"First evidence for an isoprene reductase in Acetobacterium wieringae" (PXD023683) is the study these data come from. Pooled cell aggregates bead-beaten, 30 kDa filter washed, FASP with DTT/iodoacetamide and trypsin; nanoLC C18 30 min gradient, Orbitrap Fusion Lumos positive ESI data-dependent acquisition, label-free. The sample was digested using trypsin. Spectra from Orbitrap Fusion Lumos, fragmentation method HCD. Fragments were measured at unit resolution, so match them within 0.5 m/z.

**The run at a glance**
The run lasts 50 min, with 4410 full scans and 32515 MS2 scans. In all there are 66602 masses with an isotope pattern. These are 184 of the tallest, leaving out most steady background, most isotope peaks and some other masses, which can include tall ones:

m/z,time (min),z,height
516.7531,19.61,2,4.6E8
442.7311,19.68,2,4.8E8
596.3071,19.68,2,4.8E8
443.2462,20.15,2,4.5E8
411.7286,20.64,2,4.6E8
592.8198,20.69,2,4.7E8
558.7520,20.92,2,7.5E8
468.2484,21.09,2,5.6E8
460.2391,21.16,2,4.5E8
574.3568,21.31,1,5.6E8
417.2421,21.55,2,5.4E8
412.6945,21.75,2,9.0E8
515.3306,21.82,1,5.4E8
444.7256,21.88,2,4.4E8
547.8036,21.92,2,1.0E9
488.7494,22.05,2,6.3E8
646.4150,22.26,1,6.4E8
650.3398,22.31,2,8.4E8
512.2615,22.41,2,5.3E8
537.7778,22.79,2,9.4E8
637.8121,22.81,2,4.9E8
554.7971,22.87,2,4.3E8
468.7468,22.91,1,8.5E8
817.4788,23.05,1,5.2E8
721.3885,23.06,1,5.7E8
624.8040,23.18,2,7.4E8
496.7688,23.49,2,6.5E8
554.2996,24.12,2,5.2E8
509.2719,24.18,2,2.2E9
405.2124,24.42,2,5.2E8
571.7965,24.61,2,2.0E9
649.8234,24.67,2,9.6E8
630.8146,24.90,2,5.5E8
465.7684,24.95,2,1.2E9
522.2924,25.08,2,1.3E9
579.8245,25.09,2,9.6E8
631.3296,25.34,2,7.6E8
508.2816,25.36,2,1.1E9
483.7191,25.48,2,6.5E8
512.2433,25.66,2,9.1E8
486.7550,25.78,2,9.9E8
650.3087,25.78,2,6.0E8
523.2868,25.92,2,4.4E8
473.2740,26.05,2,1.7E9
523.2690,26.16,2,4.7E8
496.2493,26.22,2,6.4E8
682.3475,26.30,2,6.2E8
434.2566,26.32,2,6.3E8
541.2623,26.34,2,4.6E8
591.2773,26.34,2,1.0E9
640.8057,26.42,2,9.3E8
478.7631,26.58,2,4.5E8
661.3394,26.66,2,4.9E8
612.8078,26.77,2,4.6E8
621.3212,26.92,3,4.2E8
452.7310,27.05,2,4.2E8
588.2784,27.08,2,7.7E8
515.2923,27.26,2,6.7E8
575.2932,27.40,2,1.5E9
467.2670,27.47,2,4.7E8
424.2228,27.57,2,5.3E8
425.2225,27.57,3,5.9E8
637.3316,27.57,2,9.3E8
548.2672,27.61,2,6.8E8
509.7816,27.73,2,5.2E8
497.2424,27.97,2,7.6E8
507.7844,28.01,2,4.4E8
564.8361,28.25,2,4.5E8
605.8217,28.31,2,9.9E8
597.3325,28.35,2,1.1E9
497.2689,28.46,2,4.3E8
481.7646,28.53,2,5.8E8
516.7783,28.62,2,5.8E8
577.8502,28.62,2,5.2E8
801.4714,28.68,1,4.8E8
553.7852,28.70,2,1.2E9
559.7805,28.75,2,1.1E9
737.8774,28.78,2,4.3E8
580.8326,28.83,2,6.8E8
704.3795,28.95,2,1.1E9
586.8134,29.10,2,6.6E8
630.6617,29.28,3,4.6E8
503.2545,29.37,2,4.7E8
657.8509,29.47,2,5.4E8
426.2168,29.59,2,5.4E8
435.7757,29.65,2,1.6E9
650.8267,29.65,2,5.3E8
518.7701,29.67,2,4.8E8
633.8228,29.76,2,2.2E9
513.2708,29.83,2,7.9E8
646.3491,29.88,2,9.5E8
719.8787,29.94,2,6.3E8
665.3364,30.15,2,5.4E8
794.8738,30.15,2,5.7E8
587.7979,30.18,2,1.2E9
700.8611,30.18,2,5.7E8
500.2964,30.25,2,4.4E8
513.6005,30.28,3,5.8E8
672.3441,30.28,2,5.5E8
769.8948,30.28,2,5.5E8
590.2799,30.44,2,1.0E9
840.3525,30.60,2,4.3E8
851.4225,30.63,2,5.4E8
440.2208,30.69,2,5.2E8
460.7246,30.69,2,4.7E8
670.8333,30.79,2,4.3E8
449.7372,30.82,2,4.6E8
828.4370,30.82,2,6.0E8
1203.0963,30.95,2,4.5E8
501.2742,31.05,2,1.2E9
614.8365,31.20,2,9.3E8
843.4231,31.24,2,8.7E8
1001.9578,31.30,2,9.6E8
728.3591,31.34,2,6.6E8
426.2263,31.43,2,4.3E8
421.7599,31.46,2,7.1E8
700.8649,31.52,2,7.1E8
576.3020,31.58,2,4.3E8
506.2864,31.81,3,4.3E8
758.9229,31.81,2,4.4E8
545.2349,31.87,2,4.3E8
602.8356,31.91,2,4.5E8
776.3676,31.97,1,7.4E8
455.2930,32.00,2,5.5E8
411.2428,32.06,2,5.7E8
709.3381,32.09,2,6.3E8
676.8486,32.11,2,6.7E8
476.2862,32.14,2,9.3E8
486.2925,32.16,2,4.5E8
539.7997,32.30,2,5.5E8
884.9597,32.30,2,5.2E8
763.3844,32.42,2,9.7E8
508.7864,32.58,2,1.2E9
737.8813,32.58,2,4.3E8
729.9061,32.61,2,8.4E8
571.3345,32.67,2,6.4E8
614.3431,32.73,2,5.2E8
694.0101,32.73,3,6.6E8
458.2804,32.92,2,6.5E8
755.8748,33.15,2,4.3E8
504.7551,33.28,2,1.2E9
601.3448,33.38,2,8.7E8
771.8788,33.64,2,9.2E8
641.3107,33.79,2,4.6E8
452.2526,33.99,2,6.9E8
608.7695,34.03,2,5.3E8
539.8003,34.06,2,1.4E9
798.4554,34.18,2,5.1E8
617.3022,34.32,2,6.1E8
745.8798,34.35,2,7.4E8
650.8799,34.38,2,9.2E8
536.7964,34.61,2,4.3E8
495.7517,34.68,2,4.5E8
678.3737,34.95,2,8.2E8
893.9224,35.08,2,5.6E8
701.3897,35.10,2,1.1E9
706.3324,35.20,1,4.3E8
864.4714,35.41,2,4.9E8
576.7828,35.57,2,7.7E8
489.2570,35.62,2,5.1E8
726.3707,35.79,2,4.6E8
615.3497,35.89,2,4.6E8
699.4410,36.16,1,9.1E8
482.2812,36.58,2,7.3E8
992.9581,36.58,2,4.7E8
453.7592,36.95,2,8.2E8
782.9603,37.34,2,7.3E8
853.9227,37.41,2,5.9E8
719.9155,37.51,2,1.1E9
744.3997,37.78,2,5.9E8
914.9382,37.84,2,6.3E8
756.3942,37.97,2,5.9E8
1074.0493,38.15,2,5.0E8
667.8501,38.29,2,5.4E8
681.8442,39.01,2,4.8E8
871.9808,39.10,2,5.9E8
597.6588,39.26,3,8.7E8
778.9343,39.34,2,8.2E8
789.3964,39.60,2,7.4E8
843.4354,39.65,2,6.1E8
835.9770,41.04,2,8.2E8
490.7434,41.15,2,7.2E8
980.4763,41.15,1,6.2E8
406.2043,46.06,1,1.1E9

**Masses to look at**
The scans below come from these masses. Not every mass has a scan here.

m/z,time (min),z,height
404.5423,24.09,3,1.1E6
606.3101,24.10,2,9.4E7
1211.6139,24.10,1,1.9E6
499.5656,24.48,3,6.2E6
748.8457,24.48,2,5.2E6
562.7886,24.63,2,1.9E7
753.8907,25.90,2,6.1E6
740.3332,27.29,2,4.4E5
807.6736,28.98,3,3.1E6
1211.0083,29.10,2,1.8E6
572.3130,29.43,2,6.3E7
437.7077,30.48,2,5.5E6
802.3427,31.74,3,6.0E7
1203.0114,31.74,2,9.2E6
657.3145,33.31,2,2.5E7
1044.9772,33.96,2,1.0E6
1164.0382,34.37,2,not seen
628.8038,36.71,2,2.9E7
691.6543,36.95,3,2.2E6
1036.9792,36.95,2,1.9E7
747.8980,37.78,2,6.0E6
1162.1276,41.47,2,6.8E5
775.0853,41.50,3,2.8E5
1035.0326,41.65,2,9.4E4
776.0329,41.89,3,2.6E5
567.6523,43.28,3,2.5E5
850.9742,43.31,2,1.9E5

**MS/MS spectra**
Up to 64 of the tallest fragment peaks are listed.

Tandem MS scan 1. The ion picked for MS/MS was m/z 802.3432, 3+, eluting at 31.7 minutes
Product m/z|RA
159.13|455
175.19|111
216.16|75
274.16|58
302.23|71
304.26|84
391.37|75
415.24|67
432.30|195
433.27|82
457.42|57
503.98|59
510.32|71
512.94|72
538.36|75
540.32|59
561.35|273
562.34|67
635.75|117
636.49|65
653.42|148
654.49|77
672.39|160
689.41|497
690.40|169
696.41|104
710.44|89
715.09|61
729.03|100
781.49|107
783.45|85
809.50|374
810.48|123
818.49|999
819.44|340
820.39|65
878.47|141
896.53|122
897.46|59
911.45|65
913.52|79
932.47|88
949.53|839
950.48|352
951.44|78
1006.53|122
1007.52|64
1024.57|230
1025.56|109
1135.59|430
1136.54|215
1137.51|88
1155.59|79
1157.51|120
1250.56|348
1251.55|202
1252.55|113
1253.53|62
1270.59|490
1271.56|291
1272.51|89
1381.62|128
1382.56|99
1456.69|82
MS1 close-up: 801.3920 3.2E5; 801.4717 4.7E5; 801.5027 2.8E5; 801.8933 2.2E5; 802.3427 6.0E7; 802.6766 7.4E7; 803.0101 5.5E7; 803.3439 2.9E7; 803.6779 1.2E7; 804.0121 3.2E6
Best match: IGETHDGVSQMDWMEQEQER (prob. 99%)
Labelled peaks: 818.49 is y6+ | 949.53 is y7+ | 689.41 is y5+ | 1270.59 is b12+ | 159.13 is W immonium | 1135.59 is y8+ | 809.50 is b8+ | 950.48 is y7+ iso1 | 1250.56 is y9+ | 819.44 is y6+ iso1 | 1271.56 is b12+ iso1 | 561.35 is y4+ | 1024.57 is b10+ | 1136.54 is y8+ iso1 | 1251.55 is y9+ iso1 | 432.30 is y3+ | 690.40 is y5+ iso1 | 672.39 is y5-NH3+ | 653.42 is b6+ | 878.47 is b9-H2O+ | 1381.62 is y10+ | 810.48 is b8+ iso1 | 1006.53 is b10-H2O+ | 896.53 is b9+ | 635.75 is b12++ | 175.19 is y1+ | 1025.56 is b10+ iso1 | 781.49 is a8+ | 729.03 is b13++ | 1382.56 is y10+ iso1 | 710.44 is b7+ | 932.47 is y7-NH3+ | 304.26 is y2+ | 1456.69 is b13+ | 1155.59 is b11+ | 654.49 is b6+ iso1 | 538.36 is b5+ | 512.94 is b10++ | 510.32 is a5+ | 562.34 is y4+ iso1 | 415.24 is y3-NH3+ | 503.98 is b10-H2O++ | 897.46 is b9+ iso1

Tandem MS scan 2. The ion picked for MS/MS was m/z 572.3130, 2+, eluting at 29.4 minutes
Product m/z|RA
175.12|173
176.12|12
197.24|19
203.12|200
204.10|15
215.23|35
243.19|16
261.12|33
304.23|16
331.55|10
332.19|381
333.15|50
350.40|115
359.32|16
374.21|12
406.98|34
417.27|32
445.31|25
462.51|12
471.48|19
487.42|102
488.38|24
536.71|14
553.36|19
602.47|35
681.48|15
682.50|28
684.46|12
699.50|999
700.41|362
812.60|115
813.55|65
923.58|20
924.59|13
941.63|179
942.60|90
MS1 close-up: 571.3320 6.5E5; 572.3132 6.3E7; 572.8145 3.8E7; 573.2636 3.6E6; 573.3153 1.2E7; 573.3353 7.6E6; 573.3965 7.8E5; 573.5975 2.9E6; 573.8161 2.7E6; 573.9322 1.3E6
Best match: AMEIPDAIRK (prob. 99%)
Labelled peaks: 699.50 is y6+ | 332.19 is b3+ | 700.41 is y6+ iso1 | 203.12 is b2+ | 941.63 is y8+ | 175.12 is a2+ | 812.60 is y7+ | 350.40 is y6++ | 487.42 is y4+ | 942.60 is y8+ iso1 | 602.47 is y5+ | 406.98 is y7++ | 417.27 is a4+ | 682.50 is y6-NH3+ | 445.31 is b4+ | 488.38 is y4+ iso1 | 304.23 is a3+

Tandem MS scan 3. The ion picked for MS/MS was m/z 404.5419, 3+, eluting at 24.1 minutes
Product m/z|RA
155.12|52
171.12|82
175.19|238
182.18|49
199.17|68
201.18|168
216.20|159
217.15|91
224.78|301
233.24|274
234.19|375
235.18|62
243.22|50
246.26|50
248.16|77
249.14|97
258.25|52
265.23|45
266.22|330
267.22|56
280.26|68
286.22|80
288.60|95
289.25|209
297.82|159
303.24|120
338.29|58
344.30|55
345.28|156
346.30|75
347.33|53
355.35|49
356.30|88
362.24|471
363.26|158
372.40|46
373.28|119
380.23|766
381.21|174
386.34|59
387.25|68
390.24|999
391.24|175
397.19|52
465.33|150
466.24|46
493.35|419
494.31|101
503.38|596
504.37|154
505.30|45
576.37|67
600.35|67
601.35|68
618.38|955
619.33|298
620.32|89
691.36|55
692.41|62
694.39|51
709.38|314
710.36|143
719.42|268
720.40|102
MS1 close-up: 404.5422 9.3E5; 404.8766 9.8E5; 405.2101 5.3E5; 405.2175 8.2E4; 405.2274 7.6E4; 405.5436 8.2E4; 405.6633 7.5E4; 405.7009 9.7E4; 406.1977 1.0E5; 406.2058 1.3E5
Best match: HQNITDISQR (prob. 99%)
Labelled peaks: 390.24 is y3+ | 618.38 is y5+ | 380.23 is b3+ | 503.38 is y4+ | 362.24 is b3-H2O+ | 493.35 is b4+ | 266.22 is b2+ | 709.38 is b6+ | 619.33 is y5+ iso1 | 719.42 is y6+ | 175.19 is y1+ | 391.24 is y3+ iso1 | 381.21 is b3+ iso1 | 297.82 is b5++ | 363.26 is b3-H2O+ iso1 | 504.37 is y4+ iso1 | 710.36 is b6+ iso1 | 303.24 is y2+ | 373.28 is y3-NH3+ | 720.40 is y6+ iso1 | 494.31 is b4+ iso1 | 249.14 is b2-NH3+ | 286.22 is y2-NH3+ | 248.16 is b2-H2O+ | 601.35 is y5-NH3+ | 600.35 is y5-H2O+ | 576.37 is b5-H2O+ | 691.36 is b6-H2O+ | 355.35 is b6++

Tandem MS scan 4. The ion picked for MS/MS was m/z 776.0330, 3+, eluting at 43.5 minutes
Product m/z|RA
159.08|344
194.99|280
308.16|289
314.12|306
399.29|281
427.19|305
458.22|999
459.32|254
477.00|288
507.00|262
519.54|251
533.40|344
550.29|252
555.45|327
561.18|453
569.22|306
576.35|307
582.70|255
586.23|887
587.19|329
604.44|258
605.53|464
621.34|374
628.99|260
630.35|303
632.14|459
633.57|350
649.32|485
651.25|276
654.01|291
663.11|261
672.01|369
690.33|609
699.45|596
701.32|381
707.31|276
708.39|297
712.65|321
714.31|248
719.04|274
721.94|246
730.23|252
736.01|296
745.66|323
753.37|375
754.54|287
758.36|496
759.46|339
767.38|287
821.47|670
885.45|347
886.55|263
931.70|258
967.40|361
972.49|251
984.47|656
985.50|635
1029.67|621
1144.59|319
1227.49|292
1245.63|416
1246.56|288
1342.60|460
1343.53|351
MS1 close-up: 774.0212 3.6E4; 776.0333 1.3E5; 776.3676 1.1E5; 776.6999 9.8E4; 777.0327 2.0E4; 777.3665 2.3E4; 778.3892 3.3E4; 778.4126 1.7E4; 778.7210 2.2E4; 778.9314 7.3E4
Best match: GHIQNVGDYPTDGSWIQGPER (prob. 99%)
Labelled peaks: 458.22 is y4+ | 586.23 is y5+ | 821.47 is b8+ | 984.47 is b9+ | 1029.67 is y9+ | 699.45 is y6+ | 649.32 is b6+ or b12++ | 1342.60 is y12+ | 1245.63 is y11+ | 753.37 is y13++ | 672.01 is y12++ | 967.40 is b9-NH3+ | 1343.53 is y12+ iso1 | 885.45 is y7+ | 159.08 is W immonium | 587.19 is y5+ iso1 | 1144.59 is y10+ | 308.16 is b3+ | 1246.56 is y11+ iso1 | 194.99 is b2+ | 582.70 is b11-H2O++ | 459.32 is y4+ iso1 | 550.29 is b5+ | 972.49 is y8+

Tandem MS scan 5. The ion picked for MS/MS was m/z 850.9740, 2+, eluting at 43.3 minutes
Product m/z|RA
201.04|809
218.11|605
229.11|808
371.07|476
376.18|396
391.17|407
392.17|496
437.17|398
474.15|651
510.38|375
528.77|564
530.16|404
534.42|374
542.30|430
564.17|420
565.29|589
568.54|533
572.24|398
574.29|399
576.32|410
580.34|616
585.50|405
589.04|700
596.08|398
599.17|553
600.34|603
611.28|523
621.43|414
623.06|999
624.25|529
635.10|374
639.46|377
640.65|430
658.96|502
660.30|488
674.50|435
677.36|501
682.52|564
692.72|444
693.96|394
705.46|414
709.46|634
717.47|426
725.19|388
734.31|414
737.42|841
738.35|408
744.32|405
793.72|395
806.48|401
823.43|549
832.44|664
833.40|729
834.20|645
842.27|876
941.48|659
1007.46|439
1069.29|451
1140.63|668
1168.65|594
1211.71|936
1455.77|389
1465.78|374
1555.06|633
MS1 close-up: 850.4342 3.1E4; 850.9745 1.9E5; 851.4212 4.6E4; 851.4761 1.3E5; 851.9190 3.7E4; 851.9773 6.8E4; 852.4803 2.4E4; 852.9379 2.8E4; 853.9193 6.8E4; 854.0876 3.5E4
Best match: DILDDLVRVETLTAK (prob. 95%)
Labelled peaks: 623.06 is y11++ | 842.27 is parent-H2O++ | 201.04 is a2+ | 229.11 is b2+ | 218.11 is y2+ | 1168.65 is b10+ | 572.24 is b5+ | 793.72 is y14++

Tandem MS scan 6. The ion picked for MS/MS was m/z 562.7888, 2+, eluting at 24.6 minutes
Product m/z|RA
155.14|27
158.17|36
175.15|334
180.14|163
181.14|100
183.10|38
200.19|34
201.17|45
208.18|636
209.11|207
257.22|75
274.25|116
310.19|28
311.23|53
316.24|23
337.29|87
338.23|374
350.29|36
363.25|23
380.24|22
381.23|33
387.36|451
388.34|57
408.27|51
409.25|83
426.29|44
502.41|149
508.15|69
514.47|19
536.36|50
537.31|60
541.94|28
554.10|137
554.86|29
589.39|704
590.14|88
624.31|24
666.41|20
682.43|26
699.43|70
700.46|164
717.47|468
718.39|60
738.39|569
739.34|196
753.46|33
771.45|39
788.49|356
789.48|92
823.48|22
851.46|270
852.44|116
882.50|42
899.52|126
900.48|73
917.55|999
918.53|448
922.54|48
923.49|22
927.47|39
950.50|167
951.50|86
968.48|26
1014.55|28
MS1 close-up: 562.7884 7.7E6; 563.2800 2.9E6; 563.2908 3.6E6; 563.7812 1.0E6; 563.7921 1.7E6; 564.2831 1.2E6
Best match: not identified

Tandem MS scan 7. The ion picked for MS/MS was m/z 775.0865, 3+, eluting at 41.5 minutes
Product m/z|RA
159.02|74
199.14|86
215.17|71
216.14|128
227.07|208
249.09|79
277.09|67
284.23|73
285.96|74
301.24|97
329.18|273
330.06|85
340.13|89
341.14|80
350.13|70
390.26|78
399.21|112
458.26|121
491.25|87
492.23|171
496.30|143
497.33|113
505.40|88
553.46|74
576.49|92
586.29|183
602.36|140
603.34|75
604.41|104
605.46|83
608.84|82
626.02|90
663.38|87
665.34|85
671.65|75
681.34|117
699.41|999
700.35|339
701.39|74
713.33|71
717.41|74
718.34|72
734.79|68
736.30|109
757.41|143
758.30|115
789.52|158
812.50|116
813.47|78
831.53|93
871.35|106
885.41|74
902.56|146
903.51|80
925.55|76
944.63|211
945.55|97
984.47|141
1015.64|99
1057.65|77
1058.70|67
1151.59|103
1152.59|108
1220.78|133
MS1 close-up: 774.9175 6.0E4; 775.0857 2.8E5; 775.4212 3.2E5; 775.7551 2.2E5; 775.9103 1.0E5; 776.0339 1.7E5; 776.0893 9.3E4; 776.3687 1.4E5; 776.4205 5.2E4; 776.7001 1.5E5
Best match: ILYDVLATPVSPELLPPDADGK (prob. 99%)
Labelled peaks: 699.41 is y7+ | 700.35 is y7+ iso1 | 602.36 is y6+ | 681.34 is y7-H2O+ | 812.50 is y8+ | 604.41 is b5+ | 1151.59 is y11+ | 301.24 is y3-H2O+ | 576.49 is y11++ | 505.40 is b4+ or y5+ | 813.47 is y8+ iso1 | 1057.65 is a10+ | 925.55 is y9+ | 717.41 is b6+

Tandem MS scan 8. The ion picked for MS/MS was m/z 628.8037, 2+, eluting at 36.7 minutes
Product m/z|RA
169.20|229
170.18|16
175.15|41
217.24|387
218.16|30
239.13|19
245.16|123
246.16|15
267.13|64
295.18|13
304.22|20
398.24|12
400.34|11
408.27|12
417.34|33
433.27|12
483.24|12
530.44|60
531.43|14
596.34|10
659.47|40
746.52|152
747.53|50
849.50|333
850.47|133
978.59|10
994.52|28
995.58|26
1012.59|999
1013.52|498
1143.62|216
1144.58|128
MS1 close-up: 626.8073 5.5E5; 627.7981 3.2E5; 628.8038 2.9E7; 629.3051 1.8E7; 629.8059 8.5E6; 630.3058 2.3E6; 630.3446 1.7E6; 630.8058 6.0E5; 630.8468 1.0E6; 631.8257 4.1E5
Best match: IMYCSELLER (prob. 99%)
Labelled peaks: 1012.59 is y8+ | 1013.52 is y8+ iso1 | 217.24 is a2+ | 849.50 is y7+ | 1143.62 is y9+ | 746.52 is y6+ | 850.47 is y7+ iso1 | 1144.58 is y9+ iso1 | 245.16 is b2+ | 530.44 is y4+ | 747.53 is y6+ iso1 | 175.15 is y1+ | 659.47 is y5+ | 417.34 is y3+ | 994.52 is y8-H2O+ | 304.22 is y2+ | 531.43 is y4+ iso1 | 408.27 is b3+ | 400.34 is y3-NH3+

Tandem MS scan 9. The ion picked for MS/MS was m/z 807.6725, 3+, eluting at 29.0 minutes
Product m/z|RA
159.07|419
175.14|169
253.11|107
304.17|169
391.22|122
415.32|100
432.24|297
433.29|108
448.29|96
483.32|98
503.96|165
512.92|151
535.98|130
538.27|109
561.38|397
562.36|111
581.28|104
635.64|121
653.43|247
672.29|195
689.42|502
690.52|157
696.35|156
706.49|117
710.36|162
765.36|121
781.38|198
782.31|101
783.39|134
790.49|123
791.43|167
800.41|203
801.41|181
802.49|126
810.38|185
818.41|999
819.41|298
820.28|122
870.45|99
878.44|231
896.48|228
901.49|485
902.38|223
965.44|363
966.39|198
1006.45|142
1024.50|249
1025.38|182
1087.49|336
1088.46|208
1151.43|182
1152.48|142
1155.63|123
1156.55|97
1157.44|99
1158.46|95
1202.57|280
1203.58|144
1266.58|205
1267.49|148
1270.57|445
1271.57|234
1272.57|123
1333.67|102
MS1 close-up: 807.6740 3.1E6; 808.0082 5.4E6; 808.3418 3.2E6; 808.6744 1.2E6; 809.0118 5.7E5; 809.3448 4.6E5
Compared with scan 1, this peptide measures about 15.99 Da heavier. Recurring here: that scan's b11+, b12+, y1+, y2+, y3+, y4+, y5+ and y6+. Moved by the same mass: that scan's y7+ to 965.44, y8+ to 1151.43, y9+ to 1266.58.
Best match: IGETHDGVSQMDWM(+15.99)EQEQER (prob. 99%)
Labelled peaks: 818.41 is y6+ | 689.42 is y5+ | 1270.57 is b12+ | 159.07 is W immonium | 561.38 is y4+ | 965.44 is y7+ | 819.41 is y6+ iso1 | 432.24 is y3+ | 1024.50 is b10+ | 653.43 is b6+ | 1271.57 is b12+ iso1 | 878.44 is b9-H2O+ | 896.48 is b9+ | 1266.58 is y9+ | 800.41 is y6-H2O+ | 781.38 is a8+ | 966.39 is y7+ iso1 | 672.29 is y5-NH3+ | 1151.43 is y8+ | 1025.38 is b10+ iso1 | 304.17 is y2+ | 175.14 is y1+ | 791.43 is b8-H2O+ | 503.96 is b10-H2O++ | 710.36 is b7+ | 690.52 is y5+ iso1 | 512.92 is b10++ | 1267.49 is y9+ iso1 | 1006.45 is b10-H2O+ | 1152.48 is y8+ iso1 | 1155.63 is b11+ | 562.36 is y4+ iso1 | 538.27 is b5+ | 433.29 is y3+ iso1 | 483.32 is y7++ | 1156.55 is b11+ iso1

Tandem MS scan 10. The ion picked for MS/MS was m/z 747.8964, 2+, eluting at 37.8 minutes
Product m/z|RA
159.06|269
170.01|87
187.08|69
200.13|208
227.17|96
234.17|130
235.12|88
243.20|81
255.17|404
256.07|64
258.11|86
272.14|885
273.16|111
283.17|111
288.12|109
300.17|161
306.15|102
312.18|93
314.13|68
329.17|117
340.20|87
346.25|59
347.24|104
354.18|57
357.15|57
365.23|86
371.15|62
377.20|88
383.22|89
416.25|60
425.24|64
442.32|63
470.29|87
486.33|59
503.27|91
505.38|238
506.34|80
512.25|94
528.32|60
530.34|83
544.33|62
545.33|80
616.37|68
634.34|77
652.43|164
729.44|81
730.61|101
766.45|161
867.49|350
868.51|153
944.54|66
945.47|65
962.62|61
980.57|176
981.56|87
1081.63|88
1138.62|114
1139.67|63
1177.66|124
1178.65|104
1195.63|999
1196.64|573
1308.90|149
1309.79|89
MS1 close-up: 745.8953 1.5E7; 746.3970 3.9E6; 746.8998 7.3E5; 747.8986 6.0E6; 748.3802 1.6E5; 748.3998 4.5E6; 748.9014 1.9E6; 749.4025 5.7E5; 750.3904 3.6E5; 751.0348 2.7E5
Best match: WLGGTLTNFGTISK (prob. 90%)
Labelled peaks: 1195.63 is y12+ | 272.14 is a2+ | 1196.64 is y12+ iso1 | 867.49 is y8+ | 505.38 is y5+ | 980.57 is y9+ | 652.43 is y6+ | 300.17 is b2+ | 766.45 is y7+ | 868.51 is y8+ iso1 | 234.17 is y2+ | 1177.66 is y12-H2O+ | 329.17 is a3+ or y3-H2O+ | 1138.62 is y11+ | 283.17 is b2-NH3+ | 347.24 is y3+ | 1081.63 is y10+ | 340.20 is b3-NH3+ | 981.56 is y9+ iso1 | 729.44 is b7+ | 506.34 is y5+ iso1 | 634.34 is y6-H2O+ | 425.24 is y8-H2O++ | 1139.67 is y11+ iso1 | 357.15 is b3+

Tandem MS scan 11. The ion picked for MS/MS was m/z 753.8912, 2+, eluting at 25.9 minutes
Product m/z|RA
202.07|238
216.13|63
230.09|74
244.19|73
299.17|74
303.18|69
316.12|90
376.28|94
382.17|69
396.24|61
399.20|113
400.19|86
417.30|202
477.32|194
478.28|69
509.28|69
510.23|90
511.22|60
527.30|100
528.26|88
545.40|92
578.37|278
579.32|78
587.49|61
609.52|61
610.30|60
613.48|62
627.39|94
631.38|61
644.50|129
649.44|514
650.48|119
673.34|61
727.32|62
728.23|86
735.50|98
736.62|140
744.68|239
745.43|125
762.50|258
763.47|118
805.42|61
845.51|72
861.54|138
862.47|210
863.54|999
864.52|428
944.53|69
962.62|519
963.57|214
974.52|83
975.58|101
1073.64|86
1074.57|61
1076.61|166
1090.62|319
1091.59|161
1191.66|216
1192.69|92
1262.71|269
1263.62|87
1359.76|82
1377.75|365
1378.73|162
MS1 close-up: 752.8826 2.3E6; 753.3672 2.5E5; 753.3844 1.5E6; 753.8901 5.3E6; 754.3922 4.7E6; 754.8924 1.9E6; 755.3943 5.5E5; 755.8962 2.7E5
Best match: NSNTQVTIATTGTAK (prob. 99%)
Labelled peaks: 863.54 is y9+ | 962.62 is y10+ | 649.44 is y7+ | 864.52 is y9+ iso1 | 1090.62 is y11+ | 578.37 is y6+ | 762.50 is y8+ | 202.07 is b2+ | 1191.66 is y12+ | 963.57 is y10+ iso1 | 417.30 is b4+ | 477.32 is y5+ | 1091.59 is y11+ iso1 | 644.50 is b6+ or y13-H2O++ | 650.48 is y7+ iso1 | 763.47 is y8+ iso1 | 399.20 is b4-H2O+ | 527.30 is b5-H2O+ | 376.28 is y4+ | 627.39 is b6-NH3+ | 1192.69 is y12+ iso1 | 545.40 is b5+ | 316.12 is b3+ | 1073.64 is y11-NH3+ | 579.32 is y6+ iso1 | 299.17 is b3-NH3+ | 845.51 is y9-H2O+ | 478.28 is y5+ iso1 | 944.53 is y10-H2O+ | 727.32 is b7-H2O+ | 587.49 is y12-H2O++ | 1074.57 is y11-NH3+ iso1 | 631.38 is y7-H2O+

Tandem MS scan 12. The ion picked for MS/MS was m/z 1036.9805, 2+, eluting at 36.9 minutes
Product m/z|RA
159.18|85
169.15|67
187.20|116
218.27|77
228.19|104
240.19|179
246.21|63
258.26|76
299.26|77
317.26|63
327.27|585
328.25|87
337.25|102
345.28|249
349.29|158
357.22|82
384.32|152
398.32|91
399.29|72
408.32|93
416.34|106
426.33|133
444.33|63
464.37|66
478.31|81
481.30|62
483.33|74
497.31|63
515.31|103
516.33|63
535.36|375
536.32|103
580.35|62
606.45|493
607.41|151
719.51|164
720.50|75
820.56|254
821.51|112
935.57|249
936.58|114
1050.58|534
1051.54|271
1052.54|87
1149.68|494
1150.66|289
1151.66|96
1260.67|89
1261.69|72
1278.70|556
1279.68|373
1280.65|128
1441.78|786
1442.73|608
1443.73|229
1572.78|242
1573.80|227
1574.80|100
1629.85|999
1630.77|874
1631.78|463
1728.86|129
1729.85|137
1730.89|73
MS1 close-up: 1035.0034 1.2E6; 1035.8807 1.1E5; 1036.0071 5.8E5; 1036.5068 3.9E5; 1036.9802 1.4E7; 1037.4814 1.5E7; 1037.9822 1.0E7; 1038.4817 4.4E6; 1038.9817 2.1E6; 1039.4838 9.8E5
Best match: VSASVGMYEVDDTIAGEMAK (prob. 99%)
Labelled peaks: 1629.85 is y15+ | 1630.77 is y15+ iso1 | 1441.78 is y13+ | 1442.73 is y13+ iso1 | 327.27 is b4-H2O+ | 1278.70 is y12+ | 1050.58 is y10+ | 1149.68 is y11+ | 606.45 is y6+ | 535.36 is y5+ | 1279.68 is y12+ iso1 | 1150.66 is y11+ iso1 | 1051.54 is y10+ iso1 | 820.56 is y8+ | 935.57 is y9+ | 345.28 is b4+ | 1572.78 is y14+ | 1573.80 is y14+ iso1 | 240.19 is b3-H2O+ | 719.51 is y7+ | 349.29 is y3+ | 607.41 is y6+ iso1 | 1729.85 is y16+ iso1 | 426.33 is b5-H2O+ | 1728.86 is y16+ | 187.20 is b2+ | 936.58 is y9+ iso1 | 821.51 is y8+ iso1 | 416.34 is a5+ | 536.32 is y5+ iso1 | 1260.67 is y12-H2O+ | 159.18 is a2+ | 478.31 is y4+ | 218.27 is y2+ | 258.26 is b3+ | 720.50 is y7+ iso1 | 483.33 is b6-H2O+ | 169.15 is b2-H2O+ | 444.33 is b5+ | 317.26 is a4+

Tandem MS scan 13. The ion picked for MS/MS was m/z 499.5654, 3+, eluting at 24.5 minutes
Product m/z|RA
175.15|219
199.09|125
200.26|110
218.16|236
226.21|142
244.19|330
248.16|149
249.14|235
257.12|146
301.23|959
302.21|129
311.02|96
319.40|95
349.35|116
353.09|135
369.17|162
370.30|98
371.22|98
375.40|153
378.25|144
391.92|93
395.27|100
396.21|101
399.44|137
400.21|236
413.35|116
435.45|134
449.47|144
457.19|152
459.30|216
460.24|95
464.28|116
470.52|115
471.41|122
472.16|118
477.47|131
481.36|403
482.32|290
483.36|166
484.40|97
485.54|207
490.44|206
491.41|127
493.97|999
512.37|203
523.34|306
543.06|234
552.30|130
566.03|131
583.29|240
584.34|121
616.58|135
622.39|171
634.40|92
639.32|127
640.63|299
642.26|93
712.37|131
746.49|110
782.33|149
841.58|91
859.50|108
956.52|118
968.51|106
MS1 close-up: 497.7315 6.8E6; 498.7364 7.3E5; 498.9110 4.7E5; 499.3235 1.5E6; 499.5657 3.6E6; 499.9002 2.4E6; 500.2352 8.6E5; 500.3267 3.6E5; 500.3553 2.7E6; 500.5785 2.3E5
Best match: QHFKDEEAYMAK (prob. 99%)
Labelled peaks: 523.34 is b4-H2O+ | 640.63 is b10++ | 583.29 is y5+ | 218.16 is y2+ | 249.14 is b2-NH3+ | 543.06 is y9++ | 512.37 is y4+ | 248.16 is b2-H2O+ | 616.58 is y10++ | 712.37 is y6+ | 639.32 is b5-NH3+ | 584.34 is y5+ iso1 | 956.52 is y8+ | 349.35 is y3+ | 413.35 is b3+ | 396.21 is b3-NH3+ | 395.27 is b3-H2O+ | 841.58 is y7+

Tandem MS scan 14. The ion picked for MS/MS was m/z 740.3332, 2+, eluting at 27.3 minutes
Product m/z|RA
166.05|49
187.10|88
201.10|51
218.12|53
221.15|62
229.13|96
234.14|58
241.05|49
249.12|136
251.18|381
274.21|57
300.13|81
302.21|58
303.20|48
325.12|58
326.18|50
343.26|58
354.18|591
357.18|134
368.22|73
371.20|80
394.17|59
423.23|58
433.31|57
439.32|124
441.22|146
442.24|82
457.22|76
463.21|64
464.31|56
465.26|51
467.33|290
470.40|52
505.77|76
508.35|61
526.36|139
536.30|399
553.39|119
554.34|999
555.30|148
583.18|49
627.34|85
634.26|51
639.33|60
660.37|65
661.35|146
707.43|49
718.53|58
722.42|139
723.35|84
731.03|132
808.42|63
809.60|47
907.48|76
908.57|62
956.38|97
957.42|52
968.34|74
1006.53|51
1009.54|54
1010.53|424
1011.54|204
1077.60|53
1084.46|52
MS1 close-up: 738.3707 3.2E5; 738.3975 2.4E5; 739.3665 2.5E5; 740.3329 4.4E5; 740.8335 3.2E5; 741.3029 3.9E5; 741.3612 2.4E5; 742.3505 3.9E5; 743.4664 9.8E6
Relative to scan 13, this peptide measures about 17.02 Da lighter. Recurring here: scan 13's y2+, y5+ and y8+.
Best match: (-17.03)-QHFKDEEAYMAK (prob. 90%)
Labelled peaks: 249.12 is b2+ | 956.38 is y8+ | 968.34 is b8+ | 368.22 is a3+ | 221.15 is a2+ | 639.33 is b5+ | 218.12 is y2+ | 957.42 is y8+ iso1 | 1084.46 is y9+ | 201.10 is y2-NH3+ | 583.18 is y5+

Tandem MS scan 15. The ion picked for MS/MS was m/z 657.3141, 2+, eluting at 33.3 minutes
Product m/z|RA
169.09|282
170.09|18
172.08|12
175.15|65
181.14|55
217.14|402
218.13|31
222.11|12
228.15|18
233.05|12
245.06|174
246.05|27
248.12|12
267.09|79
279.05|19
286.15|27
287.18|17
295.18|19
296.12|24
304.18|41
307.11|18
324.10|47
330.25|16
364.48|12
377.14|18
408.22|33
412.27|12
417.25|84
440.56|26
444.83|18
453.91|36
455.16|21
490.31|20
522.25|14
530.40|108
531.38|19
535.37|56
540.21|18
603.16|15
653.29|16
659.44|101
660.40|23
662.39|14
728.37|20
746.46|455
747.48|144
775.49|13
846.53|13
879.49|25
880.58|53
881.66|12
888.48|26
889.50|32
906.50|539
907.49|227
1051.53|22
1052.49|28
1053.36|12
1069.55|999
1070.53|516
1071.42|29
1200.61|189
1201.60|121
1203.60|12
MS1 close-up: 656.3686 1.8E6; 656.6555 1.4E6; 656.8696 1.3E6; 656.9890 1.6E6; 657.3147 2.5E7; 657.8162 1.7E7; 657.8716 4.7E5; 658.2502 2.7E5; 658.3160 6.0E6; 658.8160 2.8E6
Relative to scan 8, this peptide measures about 57.02 Da heavier. The peaks in common include that scan's b2+, b3+, y1+, y2+, y3+, y4+, y5+ and y6+. Moved by the same mass: scan 8's y7+ to 906.50, y8+ to 1069.55, y9+ to 1200.61.
Best match: IMYC(+57.02)SELLER (prob. 99%)
Labelled peaks: 1069.55 is y8+ | 906.50 is y7+ | 1070.53 is y8+ iso1 | 746.46 is y6+ | 217.14 is a2+ | 907.49 is y7+ iso1 | 1200.61 is y9+ | 245.06 is b2+ | 747.48 is y6+ iso1 | 1201.60 is y9+ iso1 | 530.40 is y4+ | 659.44 is y5+ | 417.25 is y3+ | 175.15 is y1+ | 535.37 is y8++ | 304.18 is y2+ | 453.91 is y7++ | 408.22 is b3+ | 889.50 is y7-NH3+ | 1052.49 is y8-NH3+ | 286.15 is y2-H2O+ | 888.48 is y7-H2O+ | 879.49 is b7-H2O+ | 660.40 is y5+ iso1 | 1051.53 is y8-H2O+ | 728.37 is y6-H2O+ | 531.38 is y4+ iso1 | 1053.36 is y8-NH3+ iso1

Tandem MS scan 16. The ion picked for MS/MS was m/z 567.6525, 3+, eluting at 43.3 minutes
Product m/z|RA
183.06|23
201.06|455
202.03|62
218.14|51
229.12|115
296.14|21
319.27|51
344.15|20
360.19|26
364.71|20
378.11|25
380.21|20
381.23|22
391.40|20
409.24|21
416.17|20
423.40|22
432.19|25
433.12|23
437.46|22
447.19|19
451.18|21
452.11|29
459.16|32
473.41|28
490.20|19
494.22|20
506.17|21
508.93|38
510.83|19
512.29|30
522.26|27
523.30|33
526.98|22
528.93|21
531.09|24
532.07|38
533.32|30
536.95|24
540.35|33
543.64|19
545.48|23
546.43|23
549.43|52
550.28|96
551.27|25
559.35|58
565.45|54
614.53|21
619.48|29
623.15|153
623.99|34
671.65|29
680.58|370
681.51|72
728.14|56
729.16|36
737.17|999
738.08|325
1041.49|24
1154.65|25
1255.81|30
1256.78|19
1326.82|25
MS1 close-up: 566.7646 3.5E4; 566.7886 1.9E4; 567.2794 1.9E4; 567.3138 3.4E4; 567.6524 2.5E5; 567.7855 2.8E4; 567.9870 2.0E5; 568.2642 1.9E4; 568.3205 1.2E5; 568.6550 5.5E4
The same neutral mass as scan 5, in a different charge state and at about the same time. The peaks in common include that scan's b2+, y2+ and y11++.
Best match: DILDDLVRVETLTAK (prob. 99%)
Labelled peaks: 737.17 is y13++ | 201.06 is a2+ | 680.58 is y12++ | 623.15 is y11++ | 229.12 is b2+ | 565.45 is y10++ | 218.14 is y2+ | 319.27 is y3+ | 508.93 is y9++ | 533.32 is y5+ | 432.19 is y4+ | 381.23 is y7++

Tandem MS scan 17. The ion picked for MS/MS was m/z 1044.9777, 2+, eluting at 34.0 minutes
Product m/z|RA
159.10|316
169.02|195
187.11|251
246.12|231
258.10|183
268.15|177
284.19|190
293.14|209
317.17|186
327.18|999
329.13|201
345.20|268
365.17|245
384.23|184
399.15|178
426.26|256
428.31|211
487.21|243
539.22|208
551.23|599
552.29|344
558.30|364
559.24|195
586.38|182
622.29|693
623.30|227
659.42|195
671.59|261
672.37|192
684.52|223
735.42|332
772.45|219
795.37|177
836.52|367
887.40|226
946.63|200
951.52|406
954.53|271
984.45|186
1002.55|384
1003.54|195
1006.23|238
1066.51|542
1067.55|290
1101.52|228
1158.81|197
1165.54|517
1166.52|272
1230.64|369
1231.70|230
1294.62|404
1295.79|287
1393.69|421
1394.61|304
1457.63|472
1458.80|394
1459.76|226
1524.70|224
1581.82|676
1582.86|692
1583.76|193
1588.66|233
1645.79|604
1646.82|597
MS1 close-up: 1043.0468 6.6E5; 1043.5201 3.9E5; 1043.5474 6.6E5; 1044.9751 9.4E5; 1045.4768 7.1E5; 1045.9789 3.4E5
Relative to scan 12, this peptide measures about 15.99 Da heavier. Shared peaks include that scan's b2+, b3+ and b4+. Shifted by that mass: scan 12's y3+ to 365.17, y5+ to 551.23, y6+ to 622.29, y7+ to 735.42, y8+ to 836.52.
Best match: VSASVGMYEVDDTIAGEM(+15.99)AK (prob. 99%)
Labelled peaks: 327.18 is b4-H2O+ | 622.29 is y6+ | 1645.79 is y15+ | 551.23 is y5+ | 1646.82 is y15+ iso1 | 1066.51 is y10+ | 1165.54 is y11+ | 1457.63 is y13+ | 951.52 is y9+ | 1294.62 is y12+ | 1458.80 is y13+ iso1 | 836.52 is y8+ | 735.42 is y7+ | 159.10 is a2+ | 1067.55 is y10+ iso1 | 1295.79 is y12+ iso1 | 1166.52 is y11+ iso1 | 345.20 is b4+ | 426.26 is b5-H2O+ | 187.11 is b2+ | 365.17 is y3+ | 1588.66 is y14+ | 623.30 is y6+ iso1 | 169.02 is b2-H2O+ | 317.17 is a4+ | 258.10 is b3+ | 795.37 is b8+

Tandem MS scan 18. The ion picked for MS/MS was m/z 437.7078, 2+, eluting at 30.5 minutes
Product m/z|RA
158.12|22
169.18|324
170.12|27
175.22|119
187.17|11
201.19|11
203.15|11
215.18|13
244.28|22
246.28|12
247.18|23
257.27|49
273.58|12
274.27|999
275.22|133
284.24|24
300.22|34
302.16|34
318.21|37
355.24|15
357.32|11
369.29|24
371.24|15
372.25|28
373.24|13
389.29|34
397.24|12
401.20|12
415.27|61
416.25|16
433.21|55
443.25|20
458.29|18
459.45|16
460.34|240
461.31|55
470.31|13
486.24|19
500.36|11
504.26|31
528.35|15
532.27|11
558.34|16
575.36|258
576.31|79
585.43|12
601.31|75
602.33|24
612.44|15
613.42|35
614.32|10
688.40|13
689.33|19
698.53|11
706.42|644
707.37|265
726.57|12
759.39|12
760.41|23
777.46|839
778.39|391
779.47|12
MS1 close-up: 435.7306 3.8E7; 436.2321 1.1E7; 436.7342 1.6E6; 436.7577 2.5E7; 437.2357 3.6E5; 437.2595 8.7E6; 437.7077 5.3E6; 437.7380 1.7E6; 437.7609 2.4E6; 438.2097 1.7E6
Best match: PAMDADVR (prob. 99%)
Labelled peaks: 274.27 is y2+ | 777.46 is y7+ | 706.42 is y6+ | 778.39 is y7+ iso1 | 169.18 is b2+ | 707.37 is y6+ iso1 | 575.36 is y5+ | 460.34 is y4+ | 175.22 is y1+ | 576.31 is y5+ iso1 | 601.31 is b6+ | 415.27 is b4+ | 461.31 is y4+ iso1 | 257.27 is y2-NH3+ | 389.29 is y3+ | 300.22 is b3+ | 372.25 is y3-NH3+ | 602.33 is b6+ iso1 | 760.41 is y7-NH3+ | 158.12 is y1-NH3+ | 443.25 is y4-NH3+ | 416.25 is b4+ iso1

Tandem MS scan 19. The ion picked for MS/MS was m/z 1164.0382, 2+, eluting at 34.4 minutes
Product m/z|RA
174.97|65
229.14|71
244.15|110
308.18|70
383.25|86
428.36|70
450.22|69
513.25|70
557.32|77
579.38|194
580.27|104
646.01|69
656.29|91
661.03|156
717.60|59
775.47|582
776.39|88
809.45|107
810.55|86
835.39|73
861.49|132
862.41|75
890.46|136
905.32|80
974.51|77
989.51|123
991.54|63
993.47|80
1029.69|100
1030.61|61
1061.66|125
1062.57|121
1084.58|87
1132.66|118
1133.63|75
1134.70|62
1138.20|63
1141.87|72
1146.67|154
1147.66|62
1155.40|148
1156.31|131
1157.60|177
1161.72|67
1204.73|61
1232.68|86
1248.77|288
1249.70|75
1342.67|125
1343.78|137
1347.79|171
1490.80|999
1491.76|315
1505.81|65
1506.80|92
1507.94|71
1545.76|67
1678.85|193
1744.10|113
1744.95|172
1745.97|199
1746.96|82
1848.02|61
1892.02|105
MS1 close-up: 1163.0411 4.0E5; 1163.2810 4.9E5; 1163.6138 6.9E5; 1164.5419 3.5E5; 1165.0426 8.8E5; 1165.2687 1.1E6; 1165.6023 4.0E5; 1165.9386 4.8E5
Best match: GHIQNVGDYPTDGSWIQ(+0.98)GPER (prob. 30%); or GHIQN(+0.98)VGDYPTDGSWIQGPER (prob. 15%)
These differ only in where the modification sits.
Labelled peaks under the best match: 1678.85 is y15+ | 1343.78 is y12+ | 1892.02 is y17+ | 1506.80 is y13+ | 383.25 is y3-H2O+ | 1507.94 is y13+ iso1 | 308.18 is b3+ | 174.97 is y1+

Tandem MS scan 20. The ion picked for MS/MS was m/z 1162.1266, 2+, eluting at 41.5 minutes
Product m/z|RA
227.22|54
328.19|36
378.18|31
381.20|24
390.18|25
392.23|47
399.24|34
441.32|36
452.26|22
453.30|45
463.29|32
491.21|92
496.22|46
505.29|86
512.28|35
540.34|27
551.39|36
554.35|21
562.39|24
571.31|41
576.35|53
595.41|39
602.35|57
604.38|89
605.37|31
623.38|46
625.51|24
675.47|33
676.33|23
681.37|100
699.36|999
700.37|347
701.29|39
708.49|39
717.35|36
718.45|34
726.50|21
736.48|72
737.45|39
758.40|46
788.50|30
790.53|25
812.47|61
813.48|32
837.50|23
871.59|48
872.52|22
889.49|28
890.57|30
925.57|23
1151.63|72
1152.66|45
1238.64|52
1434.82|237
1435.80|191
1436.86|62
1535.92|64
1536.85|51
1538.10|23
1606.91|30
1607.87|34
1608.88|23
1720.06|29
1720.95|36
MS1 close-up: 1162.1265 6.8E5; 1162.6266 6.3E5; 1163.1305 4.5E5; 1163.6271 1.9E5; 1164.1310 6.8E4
The same neutral mass as scan 7, in a different charge state and at about the same time. Shared peaks include that scan's b5+, b6+, y6+, y7+, y8+, y9+ and y11+.
Best match: ILYDVLATPVSPELLPPDADGK (prob. 99%)
Labelled peaks: 699.36 is y7+ | 700.37 is y7+ iso1 | 1434.82 is y14+ | 1435.80 is y14+ iso1 | 681.37 is y7-H2O+ | 604.38 is b5+ | 505.29 is y5+ or b4+ | 1151.63 is y11+ | 1535.92 is y15+ | 812.47 is y8+ | 602.35 is y6+ | 227.22 is b2+ | 1238.64 is y12+ | 1536.85 is y15+ iso1 | 871.59 is b8-H2O+ | 1152.66 is y11+ iso1 | 1720.95 is y17+ iso1 | 717.35 is b6+ | 813.48 is y8+ iso1 | 605.37 is b5+ iso1 | 788.50 is b7+ | 1720.06 is y17+ | 889.49 is b8+ | 925.57 is y9+

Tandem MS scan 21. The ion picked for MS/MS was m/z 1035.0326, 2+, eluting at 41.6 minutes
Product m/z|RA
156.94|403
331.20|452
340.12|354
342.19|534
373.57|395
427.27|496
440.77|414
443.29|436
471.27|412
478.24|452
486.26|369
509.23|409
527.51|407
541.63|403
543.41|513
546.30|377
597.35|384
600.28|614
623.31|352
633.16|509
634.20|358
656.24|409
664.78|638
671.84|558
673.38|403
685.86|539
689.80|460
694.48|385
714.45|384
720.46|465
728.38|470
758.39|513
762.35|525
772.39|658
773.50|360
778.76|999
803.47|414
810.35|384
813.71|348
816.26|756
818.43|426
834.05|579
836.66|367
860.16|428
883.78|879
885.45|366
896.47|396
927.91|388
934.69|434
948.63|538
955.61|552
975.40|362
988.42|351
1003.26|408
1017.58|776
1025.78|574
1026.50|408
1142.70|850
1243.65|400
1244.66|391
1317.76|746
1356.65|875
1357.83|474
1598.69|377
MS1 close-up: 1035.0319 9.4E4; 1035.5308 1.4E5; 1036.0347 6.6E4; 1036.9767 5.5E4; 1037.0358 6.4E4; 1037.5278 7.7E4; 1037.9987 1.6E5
Best match: no reliable match

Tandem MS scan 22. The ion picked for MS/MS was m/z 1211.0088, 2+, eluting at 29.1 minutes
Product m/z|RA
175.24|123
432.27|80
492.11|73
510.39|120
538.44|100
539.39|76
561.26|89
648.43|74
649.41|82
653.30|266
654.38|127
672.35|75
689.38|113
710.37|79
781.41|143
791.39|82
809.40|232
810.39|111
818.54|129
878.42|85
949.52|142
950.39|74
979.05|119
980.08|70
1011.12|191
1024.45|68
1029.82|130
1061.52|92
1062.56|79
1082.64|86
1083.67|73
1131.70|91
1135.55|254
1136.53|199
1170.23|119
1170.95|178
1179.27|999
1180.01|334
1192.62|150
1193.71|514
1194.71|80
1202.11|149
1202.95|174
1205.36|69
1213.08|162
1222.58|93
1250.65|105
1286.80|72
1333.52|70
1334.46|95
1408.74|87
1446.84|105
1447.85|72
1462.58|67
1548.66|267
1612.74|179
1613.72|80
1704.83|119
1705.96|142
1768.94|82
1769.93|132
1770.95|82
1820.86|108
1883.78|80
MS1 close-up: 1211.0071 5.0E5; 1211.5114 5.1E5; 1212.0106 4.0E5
The same neutral mass as scan 9, at another charge and at about the same time. A modification may sit on another residue here, which would move the fragments between the two sites. The peaks in common include that scan's b6+, b7+, b10+, y1+, y3+, y4+, y5+ and y6+.
Best match: IGETHDGVSQM(+15.99)DWMEQEQER (prob. 99%)
Labelled peaks: 653.30 is b6+ | 1135.55 is y8+ | 809.40 is b8+ | 1136.53 is y8+ iso1 | 1011.12 is y16++ | 1612.74 is y12+ | 1202.11 is parent-H2O++ | 781.41 is a8+ | 949.52 is y7+ | 818.54 is y6+ | 654.38 is b6+ iso1 | 175.24 is y1+ | 510.39 is a5+ | 1704.83 is a15+ | 689.38 is y5+ | 810.39 is b8+ iso1 | 1250.65 is y9+ | 538.44 is b5+ | 1061.52 is y17++ | 561.26 is y4+ | 878.42 is b9-H2O+ | 791.39 is b8-H2O+ | 1768.94 is y14+ | 1613.72 is y12+ iso1 | 1883.78 is y15+ | 432.27 is y3+ | 710.37 is b7+ | 672.35 is y5-NH3+ | 950.39 is y7+ iso1 | 1286.80 is b12+ | 1024.45 is b10+

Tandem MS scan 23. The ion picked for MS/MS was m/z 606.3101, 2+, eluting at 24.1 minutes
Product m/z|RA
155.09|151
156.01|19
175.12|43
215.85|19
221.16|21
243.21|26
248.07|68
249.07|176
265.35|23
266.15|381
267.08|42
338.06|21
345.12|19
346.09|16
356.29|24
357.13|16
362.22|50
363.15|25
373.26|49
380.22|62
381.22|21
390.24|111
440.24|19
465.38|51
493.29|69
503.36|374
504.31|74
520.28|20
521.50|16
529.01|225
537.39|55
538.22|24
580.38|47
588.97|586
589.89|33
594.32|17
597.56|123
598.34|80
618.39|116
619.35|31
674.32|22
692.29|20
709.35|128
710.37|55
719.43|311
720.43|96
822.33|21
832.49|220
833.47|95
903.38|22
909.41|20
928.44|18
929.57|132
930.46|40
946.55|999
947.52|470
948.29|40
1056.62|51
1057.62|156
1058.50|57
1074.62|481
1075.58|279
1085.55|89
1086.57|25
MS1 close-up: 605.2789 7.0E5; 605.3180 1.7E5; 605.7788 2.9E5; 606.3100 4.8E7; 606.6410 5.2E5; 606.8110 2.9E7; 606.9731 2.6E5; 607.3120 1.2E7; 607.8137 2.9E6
The same neutral mass as scan 3, at another charge and at about the same time. Shared peaks include scan 3's b3+, b4+, b6+, y1+, y3+, y4+, y5+ and y6+.
Best match: HQNITDISQR (prob. 99%)
Labelled peaks: 946.55 is y8+ | 1074.62 is y9+ | 947.52 is y8+ iso1 | 266.15 is b2+ | 503.36 is y4+ | 719.43 is y6+ | 1075.58 is y9+ iso1 | 529.01 is y9-H2O++ | 832.49 is y7+ | 249.07 is b2-NH3+ | 1057.62 is y9-NH3+ | 929.57 is y8-NH3+ | 709.35 is b6+ | 597.56 is parent-H2O++ | 618.39 is y5+ | 390.24 is y3+ | 720.43 is y6+ iso1 | 833.47 is y7+ iso1 | 504.31 is y4+ iso1 | 493.29 is b4+ | 248.07 is b2-H2O+ | 380.22 is b3+ | 1058.50 is y9-NH3+ iso1 | 710.37 is b6+ iso1 | 465.38 is a4+ | 1056.62 is y9-H2O+ | 362.22 is b3-H2O+ | 373.26 is y3-NH3+ | 175.12 is y1+ | 930.46 is y8-NH3+ iso1 | 619.35 is y5+ iso1 | 381.22 is b3+ iso1 | 822.33 is b7+ | 692.29 is b6-NH3+ | 909.41 is b8+ | 594.32 is b5+

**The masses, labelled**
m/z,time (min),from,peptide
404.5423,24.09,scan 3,HQNITDISQR
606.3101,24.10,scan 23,HQNITDISQR
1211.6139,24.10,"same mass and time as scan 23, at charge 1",HQNITDISQR
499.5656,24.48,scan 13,QHFKDEEAYMAK
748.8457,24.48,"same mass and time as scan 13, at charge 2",QHFKDEEAYMAK
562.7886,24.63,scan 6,no label
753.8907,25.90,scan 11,NSNTQVTIATTGTAK
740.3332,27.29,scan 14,(-17.03)-QHFKDEEAYMAK
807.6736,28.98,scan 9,IGETHDGVSQMDWM(+15.99)EQEQER
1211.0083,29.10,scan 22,IGETHDGVSQM(+15.99)DWMEQEQER
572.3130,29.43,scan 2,AMEIPDAIRK
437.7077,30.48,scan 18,PAMDADVR
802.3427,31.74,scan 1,IGETHDGVSQMDWMEQEQER
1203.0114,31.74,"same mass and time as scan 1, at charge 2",IGETHDGVSQMDWMEQEQER
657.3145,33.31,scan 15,IMYC(+57.02)SELLER
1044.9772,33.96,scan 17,VSASVGMYEVDDTIAGEM(+15.99)AK
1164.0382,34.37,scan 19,GHIQNVGDYPTDGSWIQ(+0.98)GPER (only a guess)
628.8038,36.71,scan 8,IMYCSELLER
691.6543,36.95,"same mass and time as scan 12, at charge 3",VSASVGMYEVDDTIAGEMAK
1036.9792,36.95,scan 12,VSASVGMYEVDDTIAGEMAK
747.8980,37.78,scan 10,WLGGTLTNFGTISK
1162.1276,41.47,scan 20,ILYDVLATPVSPELLPPDADGK
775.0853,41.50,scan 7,ILYDVLATPVSPELLPPDADGK
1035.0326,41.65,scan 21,no label
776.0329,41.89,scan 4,GHIQNVGDYPTDGSWIQGPER
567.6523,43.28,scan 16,DILDDLVRVETLTAK
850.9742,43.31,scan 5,DILDDLVRVETLTAK